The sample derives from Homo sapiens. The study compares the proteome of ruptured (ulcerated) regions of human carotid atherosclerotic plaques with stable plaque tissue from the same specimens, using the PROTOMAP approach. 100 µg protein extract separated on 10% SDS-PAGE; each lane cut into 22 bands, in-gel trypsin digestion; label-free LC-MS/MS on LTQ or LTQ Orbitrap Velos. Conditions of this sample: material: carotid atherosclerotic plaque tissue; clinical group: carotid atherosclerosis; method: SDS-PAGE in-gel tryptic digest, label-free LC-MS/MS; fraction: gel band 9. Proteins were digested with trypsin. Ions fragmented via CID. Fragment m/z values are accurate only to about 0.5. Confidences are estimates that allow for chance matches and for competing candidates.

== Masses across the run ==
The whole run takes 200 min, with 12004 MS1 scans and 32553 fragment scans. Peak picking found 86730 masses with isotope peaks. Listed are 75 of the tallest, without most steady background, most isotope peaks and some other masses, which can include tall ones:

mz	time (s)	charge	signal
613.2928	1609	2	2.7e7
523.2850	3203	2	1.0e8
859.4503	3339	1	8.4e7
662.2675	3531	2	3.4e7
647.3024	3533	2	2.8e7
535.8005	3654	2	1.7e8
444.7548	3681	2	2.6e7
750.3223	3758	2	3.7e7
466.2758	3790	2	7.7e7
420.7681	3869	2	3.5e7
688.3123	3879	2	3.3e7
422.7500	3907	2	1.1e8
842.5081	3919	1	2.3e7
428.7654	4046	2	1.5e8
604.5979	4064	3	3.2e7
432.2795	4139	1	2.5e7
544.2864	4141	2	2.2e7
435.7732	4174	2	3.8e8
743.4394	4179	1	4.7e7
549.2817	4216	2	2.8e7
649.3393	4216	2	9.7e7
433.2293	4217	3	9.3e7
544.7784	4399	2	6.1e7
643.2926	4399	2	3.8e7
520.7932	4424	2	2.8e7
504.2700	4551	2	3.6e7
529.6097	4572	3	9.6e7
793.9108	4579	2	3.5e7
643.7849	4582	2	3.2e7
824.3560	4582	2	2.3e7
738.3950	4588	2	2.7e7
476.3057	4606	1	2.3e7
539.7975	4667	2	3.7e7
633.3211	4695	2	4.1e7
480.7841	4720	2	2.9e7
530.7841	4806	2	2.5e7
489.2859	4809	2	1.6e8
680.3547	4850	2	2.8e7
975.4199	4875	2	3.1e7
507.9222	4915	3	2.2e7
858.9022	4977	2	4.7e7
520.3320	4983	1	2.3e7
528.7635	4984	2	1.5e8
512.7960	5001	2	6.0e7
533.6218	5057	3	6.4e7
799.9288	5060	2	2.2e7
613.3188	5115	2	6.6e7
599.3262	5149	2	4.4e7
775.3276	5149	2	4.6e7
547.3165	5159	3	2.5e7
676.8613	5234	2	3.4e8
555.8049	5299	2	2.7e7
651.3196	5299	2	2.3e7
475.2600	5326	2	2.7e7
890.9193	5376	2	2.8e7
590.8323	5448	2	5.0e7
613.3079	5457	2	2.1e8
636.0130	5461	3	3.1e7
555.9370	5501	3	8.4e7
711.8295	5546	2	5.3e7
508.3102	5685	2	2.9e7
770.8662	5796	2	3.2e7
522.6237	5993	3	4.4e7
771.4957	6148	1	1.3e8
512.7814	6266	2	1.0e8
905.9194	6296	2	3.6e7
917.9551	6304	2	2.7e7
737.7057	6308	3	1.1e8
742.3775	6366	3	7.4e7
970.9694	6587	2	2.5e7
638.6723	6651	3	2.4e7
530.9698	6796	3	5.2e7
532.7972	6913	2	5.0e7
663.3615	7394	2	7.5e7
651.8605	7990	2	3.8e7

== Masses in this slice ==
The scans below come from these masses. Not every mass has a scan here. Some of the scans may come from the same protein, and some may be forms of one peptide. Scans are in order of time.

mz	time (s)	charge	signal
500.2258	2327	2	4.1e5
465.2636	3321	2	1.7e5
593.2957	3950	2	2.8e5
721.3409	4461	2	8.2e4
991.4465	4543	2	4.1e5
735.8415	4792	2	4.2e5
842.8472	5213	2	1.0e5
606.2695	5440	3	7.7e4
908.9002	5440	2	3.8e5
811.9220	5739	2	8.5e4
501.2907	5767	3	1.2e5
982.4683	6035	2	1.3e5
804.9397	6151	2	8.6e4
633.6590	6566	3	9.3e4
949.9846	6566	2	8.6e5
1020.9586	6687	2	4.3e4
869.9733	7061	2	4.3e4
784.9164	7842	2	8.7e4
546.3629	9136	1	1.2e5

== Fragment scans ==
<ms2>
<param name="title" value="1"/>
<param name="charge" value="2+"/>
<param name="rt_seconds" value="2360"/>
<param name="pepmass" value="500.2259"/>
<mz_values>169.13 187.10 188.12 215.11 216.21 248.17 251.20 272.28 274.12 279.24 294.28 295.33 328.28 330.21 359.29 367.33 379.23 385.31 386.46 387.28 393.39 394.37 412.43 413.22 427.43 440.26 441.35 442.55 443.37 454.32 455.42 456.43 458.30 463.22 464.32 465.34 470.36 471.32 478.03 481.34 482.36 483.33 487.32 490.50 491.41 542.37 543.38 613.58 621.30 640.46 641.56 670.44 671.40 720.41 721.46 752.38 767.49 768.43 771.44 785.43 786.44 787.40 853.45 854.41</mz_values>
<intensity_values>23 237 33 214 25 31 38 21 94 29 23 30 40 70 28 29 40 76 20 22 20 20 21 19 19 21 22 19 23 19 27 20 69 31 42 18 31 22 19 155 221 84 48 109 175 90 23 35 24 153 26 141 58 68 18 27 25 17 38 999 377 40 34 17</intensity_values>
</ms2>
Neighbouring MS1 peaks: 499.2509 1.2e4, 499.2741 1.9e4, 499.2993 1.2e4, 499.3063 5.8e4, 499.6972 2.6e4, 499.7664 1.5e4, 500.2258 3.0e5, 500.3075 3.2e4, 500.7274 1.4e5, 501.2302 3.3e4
Top hit: DVDGAYMTK
Confidence: 99%
Labelled peaks: [(785.43, "y7"), (786.44, "y7 isotope"), (187.10, "a2"), (215.11, "b2"), (491.41, "precursor-H2O 2+"), (670.44, "y6"), (542.37, "y4"), (330.21, "b3"), (458.30, "b5"), (671.40, "y6 isotope"), (379.23, "y3"), (853.45, "b8"), (248.17, "y2"), (752.38, "b7"), (767.49, "y7-H2O"), (621.30, "b6"), (543.38, "y4 isotope"), (387.28, "b4"), (440.26, "b5-H2O"), (854.41, "b8 isotope")]

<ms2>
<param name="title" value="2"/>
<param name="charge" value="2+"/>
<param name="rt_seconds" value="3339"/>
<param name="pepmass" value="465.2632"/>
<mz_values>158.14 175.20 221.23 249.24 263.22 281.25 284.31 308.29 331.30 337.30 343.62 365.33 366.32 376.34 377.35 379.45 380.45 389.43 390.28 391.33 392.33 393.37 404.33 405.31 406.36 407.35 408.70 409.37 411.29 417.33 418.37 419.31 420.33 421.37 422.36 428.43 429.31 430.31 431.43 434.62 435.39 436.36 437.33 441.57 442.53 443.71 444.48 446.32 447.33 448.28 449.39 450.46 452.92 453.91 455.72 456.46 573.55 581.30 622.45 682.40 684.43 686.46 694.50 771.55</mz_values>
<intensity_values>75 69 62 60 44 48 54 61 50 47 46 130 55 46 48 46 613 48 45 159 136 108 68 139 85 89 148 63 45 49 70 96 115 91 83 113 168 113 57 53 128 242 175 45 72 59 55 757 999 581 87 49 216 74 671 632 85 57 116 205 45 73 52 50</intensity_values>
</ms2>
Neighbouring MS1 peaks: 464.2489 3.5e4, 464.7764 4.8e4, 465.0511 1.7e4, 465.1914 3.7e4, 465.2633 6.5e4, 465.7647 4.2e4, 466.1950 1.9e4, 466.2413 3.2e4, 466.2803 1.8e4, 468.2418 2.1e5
Top hit: IGHGFALSK
Confidence: 99%
Labelled peaks: [(456.46, "precursor-H2O 2+"), (380.45, "y7 2+"), (408.70, "y8 2+"), (365.33, "b4"), (622.45, "y6"), (418.37, "y4"), (308.29, "b3")]

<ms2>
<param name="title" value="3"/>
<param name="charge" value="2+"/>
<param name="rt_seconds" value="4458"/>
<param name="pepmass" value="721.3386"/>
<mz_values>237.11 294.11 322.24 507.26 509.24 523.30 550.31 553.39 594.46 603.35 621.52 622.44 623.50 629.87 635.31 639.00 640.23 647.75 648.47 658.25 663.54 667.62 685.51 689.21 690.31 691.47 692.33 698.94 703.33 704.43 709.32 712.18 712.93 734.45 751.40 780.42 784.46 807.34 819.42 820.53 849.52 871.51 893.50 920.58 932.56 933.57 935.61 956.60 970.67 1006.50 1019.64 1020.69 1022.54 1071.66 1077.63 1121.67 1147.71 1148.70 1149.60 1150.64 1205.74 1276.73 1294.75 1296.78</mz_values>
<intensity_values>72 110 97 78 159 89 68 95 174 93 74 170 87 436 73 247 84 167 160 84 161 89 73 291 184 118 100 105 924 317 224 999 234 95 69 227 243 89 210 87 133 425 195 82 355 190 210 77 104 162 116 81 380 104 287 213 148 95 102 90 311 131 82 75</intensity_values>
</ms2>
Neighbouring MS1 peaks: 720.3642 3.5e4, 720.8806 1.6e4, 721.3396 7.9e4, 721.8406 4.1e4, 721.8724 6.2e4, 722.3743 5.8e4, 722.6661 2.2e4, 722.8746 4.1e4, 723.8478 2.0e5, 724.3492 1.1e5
Top hit: DQLEAHIQAAQAM[Oxidation]
Confidence: 98%
Labelled peaks: [(712.18, "precursor-H2O 2+"), (1205.74, "b11"), (1077.63, "b10"), (935.61, "b8"), (1006.50, "b9"), (1276.73, "b12"), (807.34, "b7"), (507.26, "y5"), (956.60, "y9"), (635.31, "y6"), (237.11, "y2")]

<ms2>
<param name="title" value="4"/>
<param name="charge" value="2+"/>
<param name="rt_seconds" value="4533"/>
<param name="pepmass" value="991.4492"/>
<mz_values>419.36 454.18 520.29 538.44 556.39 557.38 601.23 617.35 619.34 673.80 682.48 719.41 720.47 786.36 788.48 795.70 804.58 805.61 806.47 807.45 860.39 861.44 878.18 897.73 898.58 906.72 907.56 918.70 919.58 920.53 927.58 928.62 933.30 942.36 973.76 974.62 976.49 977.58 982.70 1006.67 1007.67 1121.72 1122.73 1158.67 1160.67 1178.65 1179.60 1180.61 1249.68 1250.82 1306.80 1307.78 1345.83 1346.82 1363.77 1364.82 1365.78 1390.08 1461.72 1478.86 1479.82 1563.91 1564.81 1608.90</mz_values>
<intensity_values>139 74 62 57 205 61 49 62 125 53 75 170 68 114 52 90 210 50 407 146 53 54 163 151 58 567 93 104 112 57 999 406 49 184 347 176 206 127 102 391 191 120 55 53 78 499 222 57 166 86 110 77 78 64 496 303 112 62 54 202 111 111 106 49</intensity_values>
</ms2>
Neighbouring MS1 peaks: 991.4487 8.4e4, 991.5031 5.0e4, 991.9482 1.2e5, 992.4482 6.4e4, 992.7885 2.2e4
Top hit: none found

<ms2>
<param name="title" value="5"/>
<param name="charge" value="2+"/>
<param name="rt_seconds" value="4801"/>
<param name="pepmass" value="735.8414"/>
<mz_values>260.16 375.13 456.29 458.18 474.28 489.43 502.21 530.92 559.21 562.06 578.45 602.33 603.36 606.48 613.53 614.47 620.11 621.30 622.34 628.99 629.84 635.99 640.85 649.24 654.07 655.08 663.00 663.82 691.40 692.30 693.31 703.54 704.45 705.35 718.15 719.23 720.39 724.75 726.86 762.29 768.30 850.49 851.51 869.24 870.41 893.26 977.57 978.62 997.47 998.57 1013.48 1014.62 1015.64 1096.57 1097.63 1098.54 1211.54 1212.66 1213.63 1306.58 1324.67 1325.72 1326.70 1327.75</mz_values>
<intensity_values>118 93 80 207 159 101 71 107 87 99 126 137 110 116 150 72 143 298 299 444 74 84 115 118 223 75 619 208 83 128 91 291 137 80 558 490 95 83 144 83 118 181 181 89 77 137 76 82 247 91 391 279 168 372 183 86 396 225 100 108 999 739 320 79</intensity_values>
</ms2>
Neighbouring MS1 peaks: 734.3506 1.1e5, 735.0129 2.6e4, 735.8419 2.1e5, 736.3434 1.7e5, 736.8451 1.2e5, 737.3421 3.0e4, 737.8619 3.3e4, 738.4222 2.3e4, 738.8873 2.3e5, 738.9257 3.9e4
Relative to scan 1, the neutral mass is about 471.23 Da heavier. The peaks in common include scan 1's b5 and b6. Moved by the same mass: that scan's b8 to 1324.67 (b12 here), y3 to 850.49 (y7 here), y4 to 1013.48 (y8 here).
Top hit: DVDGAYM[Oxidation]TKVDLQ
Confidence: 99%
Labelled peaks: [(1324.67, "b12"), (1325.72, "b12 isotope"), (663.00, "b12 2+"), (628.99, "y11 2+"), (1211.54, "b11"), (1013.48, "y8"), (1096.57, "b10"), (621.30, "b6"), (703.54, "y6"), (1014.62, "y8 isotope"), (997.47, "b9"), (1212.66, "b11 isotope"), (458.18, "b5"), (1097.63, "b10 isotope"), (850.49, "y7"), (474.28, "y4"), (726.86, "precursor-H2O 2+"), (602.33, "y5"), (704.45, "y6 isotope"), (260.16, "y2"), (768.30, "b7"), (606.48, "b11 2+"), (1306.58, "b12-H2O"), (375.13, "y3"), (998.57, "b9 isotope"), (869.24, "b8"), (456.29, "y4-H2O")]

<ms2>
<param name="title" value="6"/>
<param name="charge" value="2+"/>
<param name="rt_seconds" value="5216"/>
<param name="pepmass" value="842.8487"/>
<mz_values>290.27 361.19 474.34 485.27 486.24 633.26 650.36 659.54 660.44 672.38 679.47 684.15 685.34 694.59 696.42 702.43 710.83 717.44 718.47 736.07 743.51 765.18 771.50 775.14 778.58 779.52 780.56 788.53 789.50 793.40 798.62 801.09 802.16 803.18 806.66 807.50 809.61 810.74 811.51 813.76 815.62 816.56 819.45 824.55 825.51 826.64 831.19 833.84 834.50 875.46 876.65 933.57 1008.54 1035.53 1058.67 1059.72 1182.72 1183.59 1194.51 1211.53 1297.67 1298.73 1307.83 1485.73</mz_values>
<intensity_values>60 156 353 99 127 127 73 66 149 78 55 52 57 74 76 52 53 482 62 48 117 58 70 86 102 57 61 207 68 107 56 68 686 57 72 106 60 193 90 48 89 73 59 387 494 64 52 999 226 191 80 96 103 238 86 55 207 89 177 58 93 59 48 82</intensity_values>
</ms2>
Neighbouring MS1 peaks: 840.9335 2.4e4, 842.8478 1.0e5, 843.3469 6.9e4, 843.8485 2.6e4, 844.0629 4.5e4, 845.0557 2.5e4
Top hit: QAGMDM[Oxidation]C[Carbamidomethyl]SAGWLADR
Confidence: 99%
Labelled peaks: [(833.84, "precursor-H2O 2+"), (717.44, "y6"), (474.34, "y4"), (1035.53, "y9"), (788.53, "y7"), (1182.72, "y10"), (875.46, "y8"), (1194.51, "b11-NH3"), (361.19, "y3"), (660.44, "y5"), (633.26, "b6-NH3"), (486.24, "b5-NH3"), (743.51, "y13 2+"), (793.40, "b7-NH3"), (1008.54, "b10-NH3"), (485.27, "b5-H2O"), (1297.67, "y11"), (1183.59, "y10 isotope"), (1485.73, "y13"), (876.65, "y8 isotope"), (650.36, "b6"), (771.50, "y7-NH3"), (789.50, "y7 isotope"), (718.47, "y6 isotope"), (290.27, "y2"), (1298.73, "y11 isotope"), (1211.53, "b11")]

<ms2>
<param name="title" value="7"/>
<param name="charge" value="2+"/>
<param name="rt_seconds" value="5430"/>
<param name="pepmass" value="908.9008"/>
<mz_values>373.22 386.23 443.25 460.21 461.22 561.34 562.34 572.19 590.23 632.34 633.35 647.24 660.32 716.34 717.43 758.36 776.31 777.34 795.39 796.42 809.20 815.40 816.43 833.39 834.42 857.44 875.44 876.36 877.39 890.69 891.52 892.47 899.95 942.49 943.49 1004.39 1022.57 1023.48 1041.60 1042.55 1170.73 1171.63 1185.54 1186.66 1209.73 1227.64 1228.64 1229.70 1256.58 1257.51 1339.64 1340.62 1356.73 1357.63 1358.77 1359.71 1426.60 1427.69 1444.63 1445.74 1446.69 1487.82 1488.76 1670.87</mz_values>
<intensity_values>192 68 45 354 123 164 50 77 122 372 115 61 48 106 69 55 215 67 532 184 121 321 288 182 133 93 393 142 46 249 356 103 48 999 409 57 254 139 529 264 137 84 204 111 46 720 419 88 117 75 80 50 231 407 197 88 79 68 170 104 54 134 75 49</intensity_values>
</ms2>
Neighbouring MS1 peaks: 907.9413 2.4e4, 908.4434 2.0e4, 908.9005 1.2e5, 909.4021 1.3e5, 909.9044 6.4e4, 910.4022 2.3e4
Top hit: AEEMEGEVFYATSPEK
Confidence: 99%
Labelled peaks: [(942.49, "y8"), (1227.64, "y11"), (795.39, "y7"), (1041.60, "y9"), (1228.64, "y11 isotope"), (943.49, "y8 isotope"), (1357.63, "b12"), (875.44, "b8"), (632.34, "y6"), (460.21, "y4"), (1042.55, "y9 isotope"), (1022.57, "b9"), (1356.73, "y12"), (776.31, "b7"), (1185.54, "b10"), (1358.77, "b12 isotope"), (373.22, "y3"), (796.42, "y7 isotope"), (1444.63, "b13"), (561.34, "y5"), (876.36, "b8 isotope"), (1023.48, "b9 isotope"), (1170.73, "y10"), (1487.82, "y13"), (461.22, "b4"), (590.23, "b5"), (809.20, "y14 2+"), (1256.58, "b11"), (633.35, "y6 isotope"), (1186.66, "b10 isotope"), (1445.74, "b13 isotope"), (857.44, "b8-H2O"), (1171.63, "y10 isotope"), (1339.64, "b12-H2O or y12-NH3"), (1426.60, "b13-H2O"), (572.19, "b5-H2O"), (1488.76, "y13 isotope"), (1257.51, "b11 isotope"), (1427.69, "b13-H2O isotope"), (647.24, "b6"), (1004.39, "b9-H2O"), (758.36, "b7-H2O"), (1670.87, "b15"), (899.95, "precursor-H2O 2+"), (1209.73, "y11-H2O")]

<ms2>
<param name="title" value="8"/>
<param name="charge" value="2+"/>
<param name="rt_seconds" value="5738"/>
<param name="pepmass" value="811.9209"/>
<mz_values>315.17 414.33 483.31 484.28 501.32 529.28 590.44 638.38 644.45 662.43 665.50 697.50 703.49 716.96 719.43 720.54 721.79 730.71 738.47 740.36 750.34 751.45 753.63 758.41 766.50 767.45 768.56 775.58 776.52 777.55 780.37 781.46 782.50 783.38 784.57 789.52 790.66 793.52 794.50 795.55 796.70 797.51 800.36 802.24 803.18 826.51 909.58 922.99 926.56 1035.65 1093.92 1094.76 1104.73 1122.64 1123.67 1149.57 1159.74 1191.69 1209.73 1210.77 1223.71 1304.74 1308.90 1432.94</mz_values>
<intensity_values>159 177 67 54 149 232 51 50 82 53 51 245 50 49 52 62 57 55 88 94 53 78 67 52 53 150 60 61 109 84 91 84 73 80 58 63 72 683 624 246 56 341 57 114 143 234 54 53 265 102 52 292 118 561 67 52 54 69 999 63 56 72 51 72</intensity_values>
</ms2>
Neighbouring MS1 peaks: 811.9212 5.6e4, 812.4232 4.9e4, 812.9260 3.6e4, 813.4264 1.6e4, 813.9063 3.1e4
Top hit: NSLVSPAQEPAPLQTA
Confidence: 99%
Labelled peaks: [(1209.73, "y12"), (1122.64, "y11"), (797.51, "b8"), (1094.76, "b11"), (926.56, "b9"), (697.50, "y7"), (826.51, "y8"), (529.28, "y5"), (414.33, "b4"), (315.17, "b3"), (501.32, "b5"), (803.18, "precursor-H2O 2+"), (1104.73, "y11-H2O"), (1304.74, "b13"), (1432.94, "b14"), (1123.67, "y11 isotope"), (483.31, "b5-H2O"), (1210.77, "y12 isotope"), (909.58, "b9-NH3"), (1308.90, "y13")]

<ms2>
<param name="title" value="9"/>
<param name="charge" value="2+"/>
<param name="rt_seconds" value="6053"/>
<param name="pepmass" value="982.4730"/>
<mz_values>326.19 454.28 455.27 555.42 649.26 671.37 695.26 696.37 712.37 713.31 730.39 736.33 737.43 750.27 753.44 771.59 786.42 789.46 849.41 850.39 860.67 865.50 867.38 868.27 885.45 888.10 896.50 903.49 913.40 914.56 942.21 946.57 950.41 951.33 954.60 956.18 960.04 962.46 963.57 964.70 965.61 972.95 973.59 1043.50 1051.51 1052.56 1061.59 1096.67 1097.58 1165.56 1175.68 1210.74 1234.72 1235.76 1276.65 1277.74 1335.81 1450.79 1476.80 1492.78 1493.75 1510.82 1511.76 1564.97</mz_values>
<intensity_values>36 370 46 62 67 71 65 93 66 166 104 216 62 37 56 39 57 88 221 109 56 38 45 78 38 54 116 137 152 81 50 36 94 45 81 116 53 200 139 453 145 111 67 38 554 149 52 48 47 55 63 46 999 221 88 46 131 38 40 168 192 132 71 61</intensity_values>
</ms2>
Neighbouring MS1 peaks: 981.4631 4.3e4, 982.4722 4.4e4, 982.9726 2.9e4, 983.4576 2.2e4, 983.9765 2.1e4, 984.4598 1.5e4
Top hit: GNIDNN[Deamidated]TPYANSFTPPIK
Confidence: 45%
Alternatives: GN[Deamidated]IDNNTPYANSFTPPIK (25%); GNIDN[Deamidated]NTPYANSFTPPIK (25%)
Labelled peaks, assuming the first: [(1234.72, "y11"), (454.28, "y4"), (1235.76, "y11 isotope"), (962.46, "a9"), (1493.75, "b14-NH3"), (1492.78, "b14-H2O"), (713.31, "b7-NH3"), (903.49, "y8"), (1510.82, "b14"), (1335.81, "y12"), (730.39, "b7"), (789.46, "y7"), (1511.76, "b14 isotope"), (712.37, "b7-H2O"), (1175.68, "b11"), (555.42, "y5"), (1564.97, "y14"), (1061.59, "b10"), (455.27, "y4 isotope"), (771.59, "y7-H2O"), (1043.50, "b10-H2O"), (885.45, "y8-H2O"), (1450.79, "y13")]

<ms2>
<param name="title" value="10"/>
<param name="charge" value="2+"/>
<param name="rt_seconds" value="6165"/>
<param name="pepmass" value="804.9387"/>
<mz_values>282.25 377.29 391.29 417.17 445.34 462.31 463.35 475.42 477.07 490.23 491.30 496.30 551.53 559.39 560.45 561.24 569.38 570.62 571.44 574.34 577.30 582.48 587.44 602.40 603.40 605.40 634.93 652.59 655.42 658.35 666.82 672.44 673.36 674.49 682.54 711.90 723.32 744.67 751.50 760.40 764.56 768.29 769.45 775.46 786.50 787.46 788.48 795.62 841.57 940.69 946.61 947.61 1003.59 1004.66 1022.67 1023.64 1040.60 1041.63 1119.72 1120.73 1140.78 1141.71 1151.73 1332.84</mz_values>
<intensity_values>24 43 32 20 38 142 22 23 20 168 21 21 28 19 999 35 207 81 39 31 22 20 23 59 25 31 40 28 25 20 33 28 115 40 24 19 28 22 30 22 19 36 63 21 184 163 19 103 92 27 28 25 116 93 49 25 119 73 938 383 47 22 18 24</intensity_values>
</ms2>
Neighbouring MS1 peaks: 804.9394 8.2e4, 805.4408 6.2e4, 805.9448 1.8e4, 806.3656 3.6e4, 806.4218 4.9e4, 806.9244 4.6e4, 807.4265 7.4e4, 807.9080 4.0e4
Top hit: YLGGVPPDQLPPSLR
Confidence: 99%
Labelled peaks: [(560.45, "y10 2+"), (1119.72, "y10"), (1120.73, "y10 isotope"), (569.38, "y5 or b6-H2O"), (490.23, "b5"), (462.31, "a5"), (1040.60, "b10"), (1041.63, "b10 isotope"), (391.29, "b4"), (682.54, "y6"), (1332.84, "y13"), (587.44, "b6"), (491.30, "b5 isotope")]

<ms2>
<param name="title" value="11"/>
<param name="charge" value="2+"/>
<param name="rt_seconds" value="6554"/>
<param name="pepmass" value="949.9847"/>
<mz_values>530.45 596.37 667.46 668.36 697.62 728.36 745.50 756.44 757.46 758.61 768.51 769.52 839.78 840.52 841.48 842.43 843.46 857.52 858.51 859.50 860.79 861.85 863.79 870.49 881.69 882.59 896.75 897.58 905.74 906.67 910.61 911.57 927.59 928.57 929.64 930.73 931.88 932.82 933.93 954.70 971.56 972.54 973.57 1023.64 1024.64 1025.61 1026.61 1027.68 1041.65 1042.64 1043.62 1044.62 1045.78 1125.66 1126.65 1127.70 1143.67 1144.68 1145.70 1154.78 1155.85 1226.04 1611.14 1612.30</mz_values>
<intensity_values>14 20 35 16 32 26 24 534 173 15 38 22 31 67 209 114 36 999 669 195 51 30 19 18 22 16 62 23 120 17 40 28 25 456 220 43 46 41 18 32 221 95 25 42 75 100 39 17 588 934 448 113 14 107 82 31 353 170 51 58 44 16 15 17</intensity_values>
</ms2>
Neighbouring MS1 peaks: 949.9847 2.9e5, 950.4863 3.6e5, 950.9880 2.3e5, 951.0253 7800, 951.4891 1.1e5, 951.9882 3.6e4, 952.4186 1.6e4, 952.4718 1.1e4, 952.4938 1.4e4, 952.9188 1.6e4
Top hit: AC[Carbamidomethyl]LQNSAIIATPEQLQAA
Confidence: 90%
Labelled peaks: [(857.52, "y8"), (1042.64, "b10"), (1041.65, "y10"), (756.44, "y7"), (928.57, "y9"), (1043.62, "b10 isotope"), (1143.67, "b11"), (971.56, "b9"), (929.64, "y9 isotope"), (841.48, "b8-NH3"), (757.46, "y7 isotope"), (1144.68, "b11 isotope"), (842.43, "b8-NH3 isotope"), (1125.66, "b11-H2O"), (1025.61, "b10-NH3"), (972.54, "b9 isotope"), (1154.78, "y11"), (1155.85, "y11 isotope"), (1023.64, "y10-H2O"), (910.61, "y9-H2O"), (1026.61, "b10-NH3 isotope"), (954.70, "b9-NH3"), (728.36, "b7-NH3"), (745.50, "b7"), (530.45, "y5")]

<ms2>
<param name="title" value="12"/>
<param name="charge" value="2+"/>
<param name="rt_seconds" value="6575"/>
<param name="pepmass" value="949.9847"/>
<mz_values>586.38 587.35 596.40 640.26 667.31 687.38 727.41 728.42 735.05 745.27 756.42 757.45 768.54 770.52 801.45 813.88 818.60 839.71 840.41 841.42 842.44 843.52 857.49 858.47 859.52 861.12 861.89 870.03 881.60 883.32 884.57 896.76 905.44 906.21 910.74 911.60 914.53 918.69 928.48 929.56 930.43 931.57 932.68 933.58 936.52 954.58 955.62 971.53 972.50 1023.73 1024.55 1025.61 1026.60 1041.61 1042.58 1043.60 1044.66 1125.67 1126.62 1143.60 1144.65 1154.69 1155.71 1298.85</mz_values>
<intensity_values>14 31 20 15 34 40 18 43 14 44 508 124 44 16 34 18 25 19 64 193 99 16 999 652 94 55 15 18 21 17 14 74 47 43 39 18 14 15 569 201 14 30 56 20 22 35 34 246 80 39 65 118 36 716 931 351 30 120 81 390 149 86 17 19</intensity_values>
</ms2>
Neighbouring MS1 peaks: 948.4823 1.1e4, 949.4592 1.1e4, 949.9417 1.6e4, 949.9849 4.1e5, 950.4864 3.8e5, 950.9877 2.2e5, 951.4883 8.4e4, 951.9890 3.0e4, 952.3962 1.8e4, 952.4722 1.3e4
The same precursor as scan 11 and at about the same time. Shared peaks include that scan's b9, b10, b11, y7, y8, y9, y10 and y11.
Top hit: AC[Carbamidomethyl]LQNSAIIATPEQLQAA
Confidence: 90%
Labelled peaks: [(857.49, "y8"), (1042.58, "b10"), (1041.61, "y10"), (928.48, "y9"), (756.42, "y7"), (1143.60, "b11"), (1043.60, "b10 isotope"), (971.53, "b9"), (929.56, "y9 isotope"), (841.42, "b8-NH3"), (1144.65, "b11 isotope"), (757.45, "y7 isotope"), (1125.67, "b11-H2O"), (1025.61, "b10-NH3"), (842.44, "b8-NH3 isotope"), (1154.69, "y11"), (972.50, "b9 isotope"), (745.27, "b7"), (728.42, "b7-NH3"), (1023.73, "y10-H2O"), (1026.60, "b10-NH3 isotope"), (954.58, "b9-NH3"), (587.35, "b5"), (1155.71, "y11 isotope")]

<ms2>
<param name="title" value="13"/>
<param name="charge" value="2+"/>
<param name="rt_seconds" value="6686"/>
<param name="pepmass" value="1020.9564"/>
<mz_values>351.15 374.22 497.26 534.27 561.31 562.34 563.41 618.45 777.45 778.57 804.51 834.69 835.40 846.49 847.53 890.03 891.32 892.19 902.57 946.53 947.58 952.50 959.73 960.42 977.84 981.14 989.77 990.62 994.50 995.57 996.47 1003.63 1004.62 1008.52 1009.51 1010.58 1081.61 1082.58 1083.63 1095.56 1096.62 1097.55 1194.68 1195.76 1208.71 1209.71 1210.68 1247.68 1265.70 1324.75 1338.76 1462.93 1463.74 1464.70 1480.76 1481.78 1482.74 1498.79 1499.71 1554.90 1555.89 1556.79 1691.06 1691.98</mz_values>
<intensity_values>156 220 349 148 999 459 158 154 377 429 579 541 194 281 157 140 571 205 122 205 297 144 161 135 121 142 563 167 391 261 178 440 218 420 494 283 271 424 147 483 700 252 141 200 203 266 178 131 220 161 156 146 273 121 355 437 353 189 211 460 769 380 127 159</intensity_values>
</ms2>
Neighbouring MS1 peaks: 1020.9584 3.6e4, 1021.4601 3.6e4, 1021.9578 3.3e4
Top hit: MELLGC[Carbamidomethyl]ELSGC[Propionamide]SEPLGM[Oxidation]K
Confidence: 70%
Labelled peaks: [(561.31, "y5"), (891.32, "y16 2+"), (834.69, "y15 2+"), (1095.56, "y10"), (1554.90, "y14"), (562.34, "y5 isotope"), (1008.52, "y9"), (777.45, "y7"), (1480.76, "b13"), (374.22, "b3"), (946.53, "b8"), (1208.71, "y11"), (351.15, "y3")]

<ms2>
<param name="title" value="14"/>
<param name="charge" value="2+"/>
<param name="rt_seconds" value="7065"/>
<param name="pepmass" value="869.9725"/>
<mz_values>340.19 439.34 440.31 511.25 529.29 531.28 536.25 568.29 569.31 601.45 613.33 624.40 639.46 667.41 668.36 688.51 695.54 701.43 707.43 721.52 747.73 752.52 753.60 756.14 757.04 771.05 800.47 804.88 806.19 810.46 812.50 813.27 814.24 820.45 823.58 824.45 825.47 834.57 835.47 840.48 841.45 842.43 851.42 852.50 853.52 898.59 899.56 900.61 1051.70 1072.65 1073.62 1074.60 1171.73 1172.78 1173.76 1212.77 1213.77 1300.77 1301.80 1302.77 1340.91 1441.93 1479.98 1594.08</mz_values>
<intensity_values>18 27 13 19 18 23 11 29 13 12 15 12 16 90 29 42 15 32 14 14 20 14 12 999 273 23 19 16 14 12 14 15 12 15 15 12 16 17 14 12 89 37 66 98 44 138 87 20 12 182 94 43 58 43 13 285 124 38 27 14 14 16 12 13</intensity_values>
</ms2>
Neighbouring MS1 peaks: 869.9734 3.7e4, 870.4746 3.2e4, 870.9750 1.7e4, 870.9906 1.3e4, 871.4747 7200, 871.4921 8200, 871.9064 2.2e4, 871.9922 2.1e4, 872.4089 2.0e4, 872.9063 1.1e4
Top hit: DIPIEVC[Propionamide]PISNQVLK
Confidence: 90%
Labelled peaks: [(756.14, "y13 2+"), (1072.65, "y9"), (898.59, "y8"), (1073.62, "y9 isotope"), (667.41, "b6"), (841.45, "b7"), (899.56, "y8 isotope"), (1171.73, "y10"), (1172.78, "y10 isotope"), (688.51, "y6"), (1300.77, "y11"), (842.43, "b7 isotope"), (568.29, "b5"), (668.36, "b6 isotope"), (439.34, "b4"), (1301.80, "y11 isotope"), (569.31, "b5 isotope"), (601.45, "y5")]

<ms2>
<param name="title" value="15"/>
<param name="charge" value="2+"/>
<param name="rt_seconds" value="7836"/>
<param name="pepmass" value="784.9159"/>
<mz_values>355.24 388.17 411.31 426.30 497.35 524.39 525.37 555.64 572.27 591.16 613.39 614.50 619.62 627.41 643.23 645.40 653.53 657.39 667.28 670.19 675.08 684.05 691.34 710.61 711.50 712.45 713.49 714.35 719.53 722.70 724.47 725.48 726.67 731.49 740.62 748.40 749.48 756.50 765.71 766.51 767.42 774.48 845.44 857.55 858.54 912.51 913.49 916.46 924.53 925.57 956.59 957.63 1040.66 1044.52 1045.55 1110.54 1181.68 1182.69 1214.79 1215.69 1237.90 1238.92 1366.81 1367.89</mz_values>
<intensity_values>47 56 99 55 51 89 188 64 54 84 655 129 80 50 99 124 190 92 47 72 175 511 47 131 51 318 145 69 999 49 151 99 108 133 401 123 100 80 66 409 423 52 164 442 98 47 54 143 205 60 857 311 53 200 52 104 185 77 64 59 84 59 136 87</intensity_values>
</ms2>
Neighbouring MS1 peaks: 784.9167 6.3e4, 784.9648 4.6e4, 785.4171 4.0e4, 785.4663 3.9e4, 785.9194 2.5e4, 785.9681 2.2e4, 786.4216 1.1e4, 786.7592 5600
Top hit: ILQAVQAAEDAAGQAL
Confidence: 99%
Labelled peaks: [(924.53, "b9"), (1044.52, "y11"), (653.53, "b6"), (525.37, "b5"), (1181.68, "b12"), (845.44, "y9"), (724.47, "b7"), (916.46, "y10"), (1366.81, "b14"), (645.40, "y7"), (1110.54, "b11"), (1367.89, "b14 isotope"), (756.50, "y8-H2O"), (1182.69, "b12 isotope"), (925.57, "b9 isotope"), (388.17, "y4"), (426.30, "b4"), (774.48, "y8"), (1045.55, "y11 isotope"), (497.35, "a5"), (627.41, "y7-H2O"), (355.24, "b3")]

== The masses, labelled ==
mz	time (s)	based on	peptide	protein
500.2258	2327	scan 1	DVDGAYMTK	KRT1 (or a close relative), a contaminant
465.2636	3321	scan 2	IGHGFALSK	ADA2
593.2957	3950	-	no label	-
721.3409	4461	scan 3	DQLEAHIQAAQAM[Oxidation]	LAMA5
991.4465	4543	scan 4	no label	-
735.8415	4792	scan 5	DVDGAYM[Oxidation]TKVDLQ	KRT1 (or a close relative), a contaminant
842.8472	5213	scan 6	QAGMDM[Oxidation]C[Carbamidomethyl]SAGWLADR	ACAN
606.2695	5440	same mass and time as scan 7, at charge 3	AEEMEGEVFYATSPEK	ACAN
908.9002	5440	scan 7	AEEMEGEVFYATSPEK	ACAN
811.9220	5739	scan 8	NSLVSPAQEPAPLQTA	CAMK2G
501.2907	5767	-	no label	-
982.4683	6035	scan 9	GNIDNN[Deamidated]TPYANSFTPPIK (site uncertain)	EDIL3
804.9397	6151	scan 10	YLGGVPPDQLPPSLR	LAMA5
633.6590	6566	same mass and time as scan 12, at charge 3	AC[Carbamidomethyl]LQNSAIIATPEQLQAA	ACAN
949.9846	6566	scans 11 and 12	AC[Carbamidomethyl]LQNSAIIATPEQLQAA	ACAN
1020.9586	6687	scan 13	MELLGC[Carbamidomethyl]ELSGC[Propionamide]SEPLGM[Oxidation]K (uncertain)	EDIL3, if the peptide is right
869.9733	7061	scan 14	DIPIEVC[Propionamide]PISNQVLK	ADA2
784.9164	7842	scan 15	ILQAVQAAEDAAGQAL	LAMA5
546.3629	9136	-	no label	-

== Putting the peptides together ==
- Scans 1 and 5: 2 peptides of Keratin, type II cytoskeletal 1 (KRT1, P04264), a common contaminant. These scans cover residues 290-302 of its 644 residues.
- Scans 2 and 14: 2 peptides of Adenosine deaminase 2 (ADA2, Q9NZK5). These scans cover residues 382-390 and 402-416 of its 511 residues.
- Scans 3, 10 and 15: 3 peptides of Laminin subunit alpha-5 (LAMA5, O15230). These scans cover residues 2528-2543, 2605-2617 and 3064-3078 of its 3695 residues.
- Scans 6, 7, 11 and 12: 3 peptides of Aggrecan core protein (ACAN, P16112). These scans cover residues 174-191, 248-263 and 291-305 of its 2530 residues.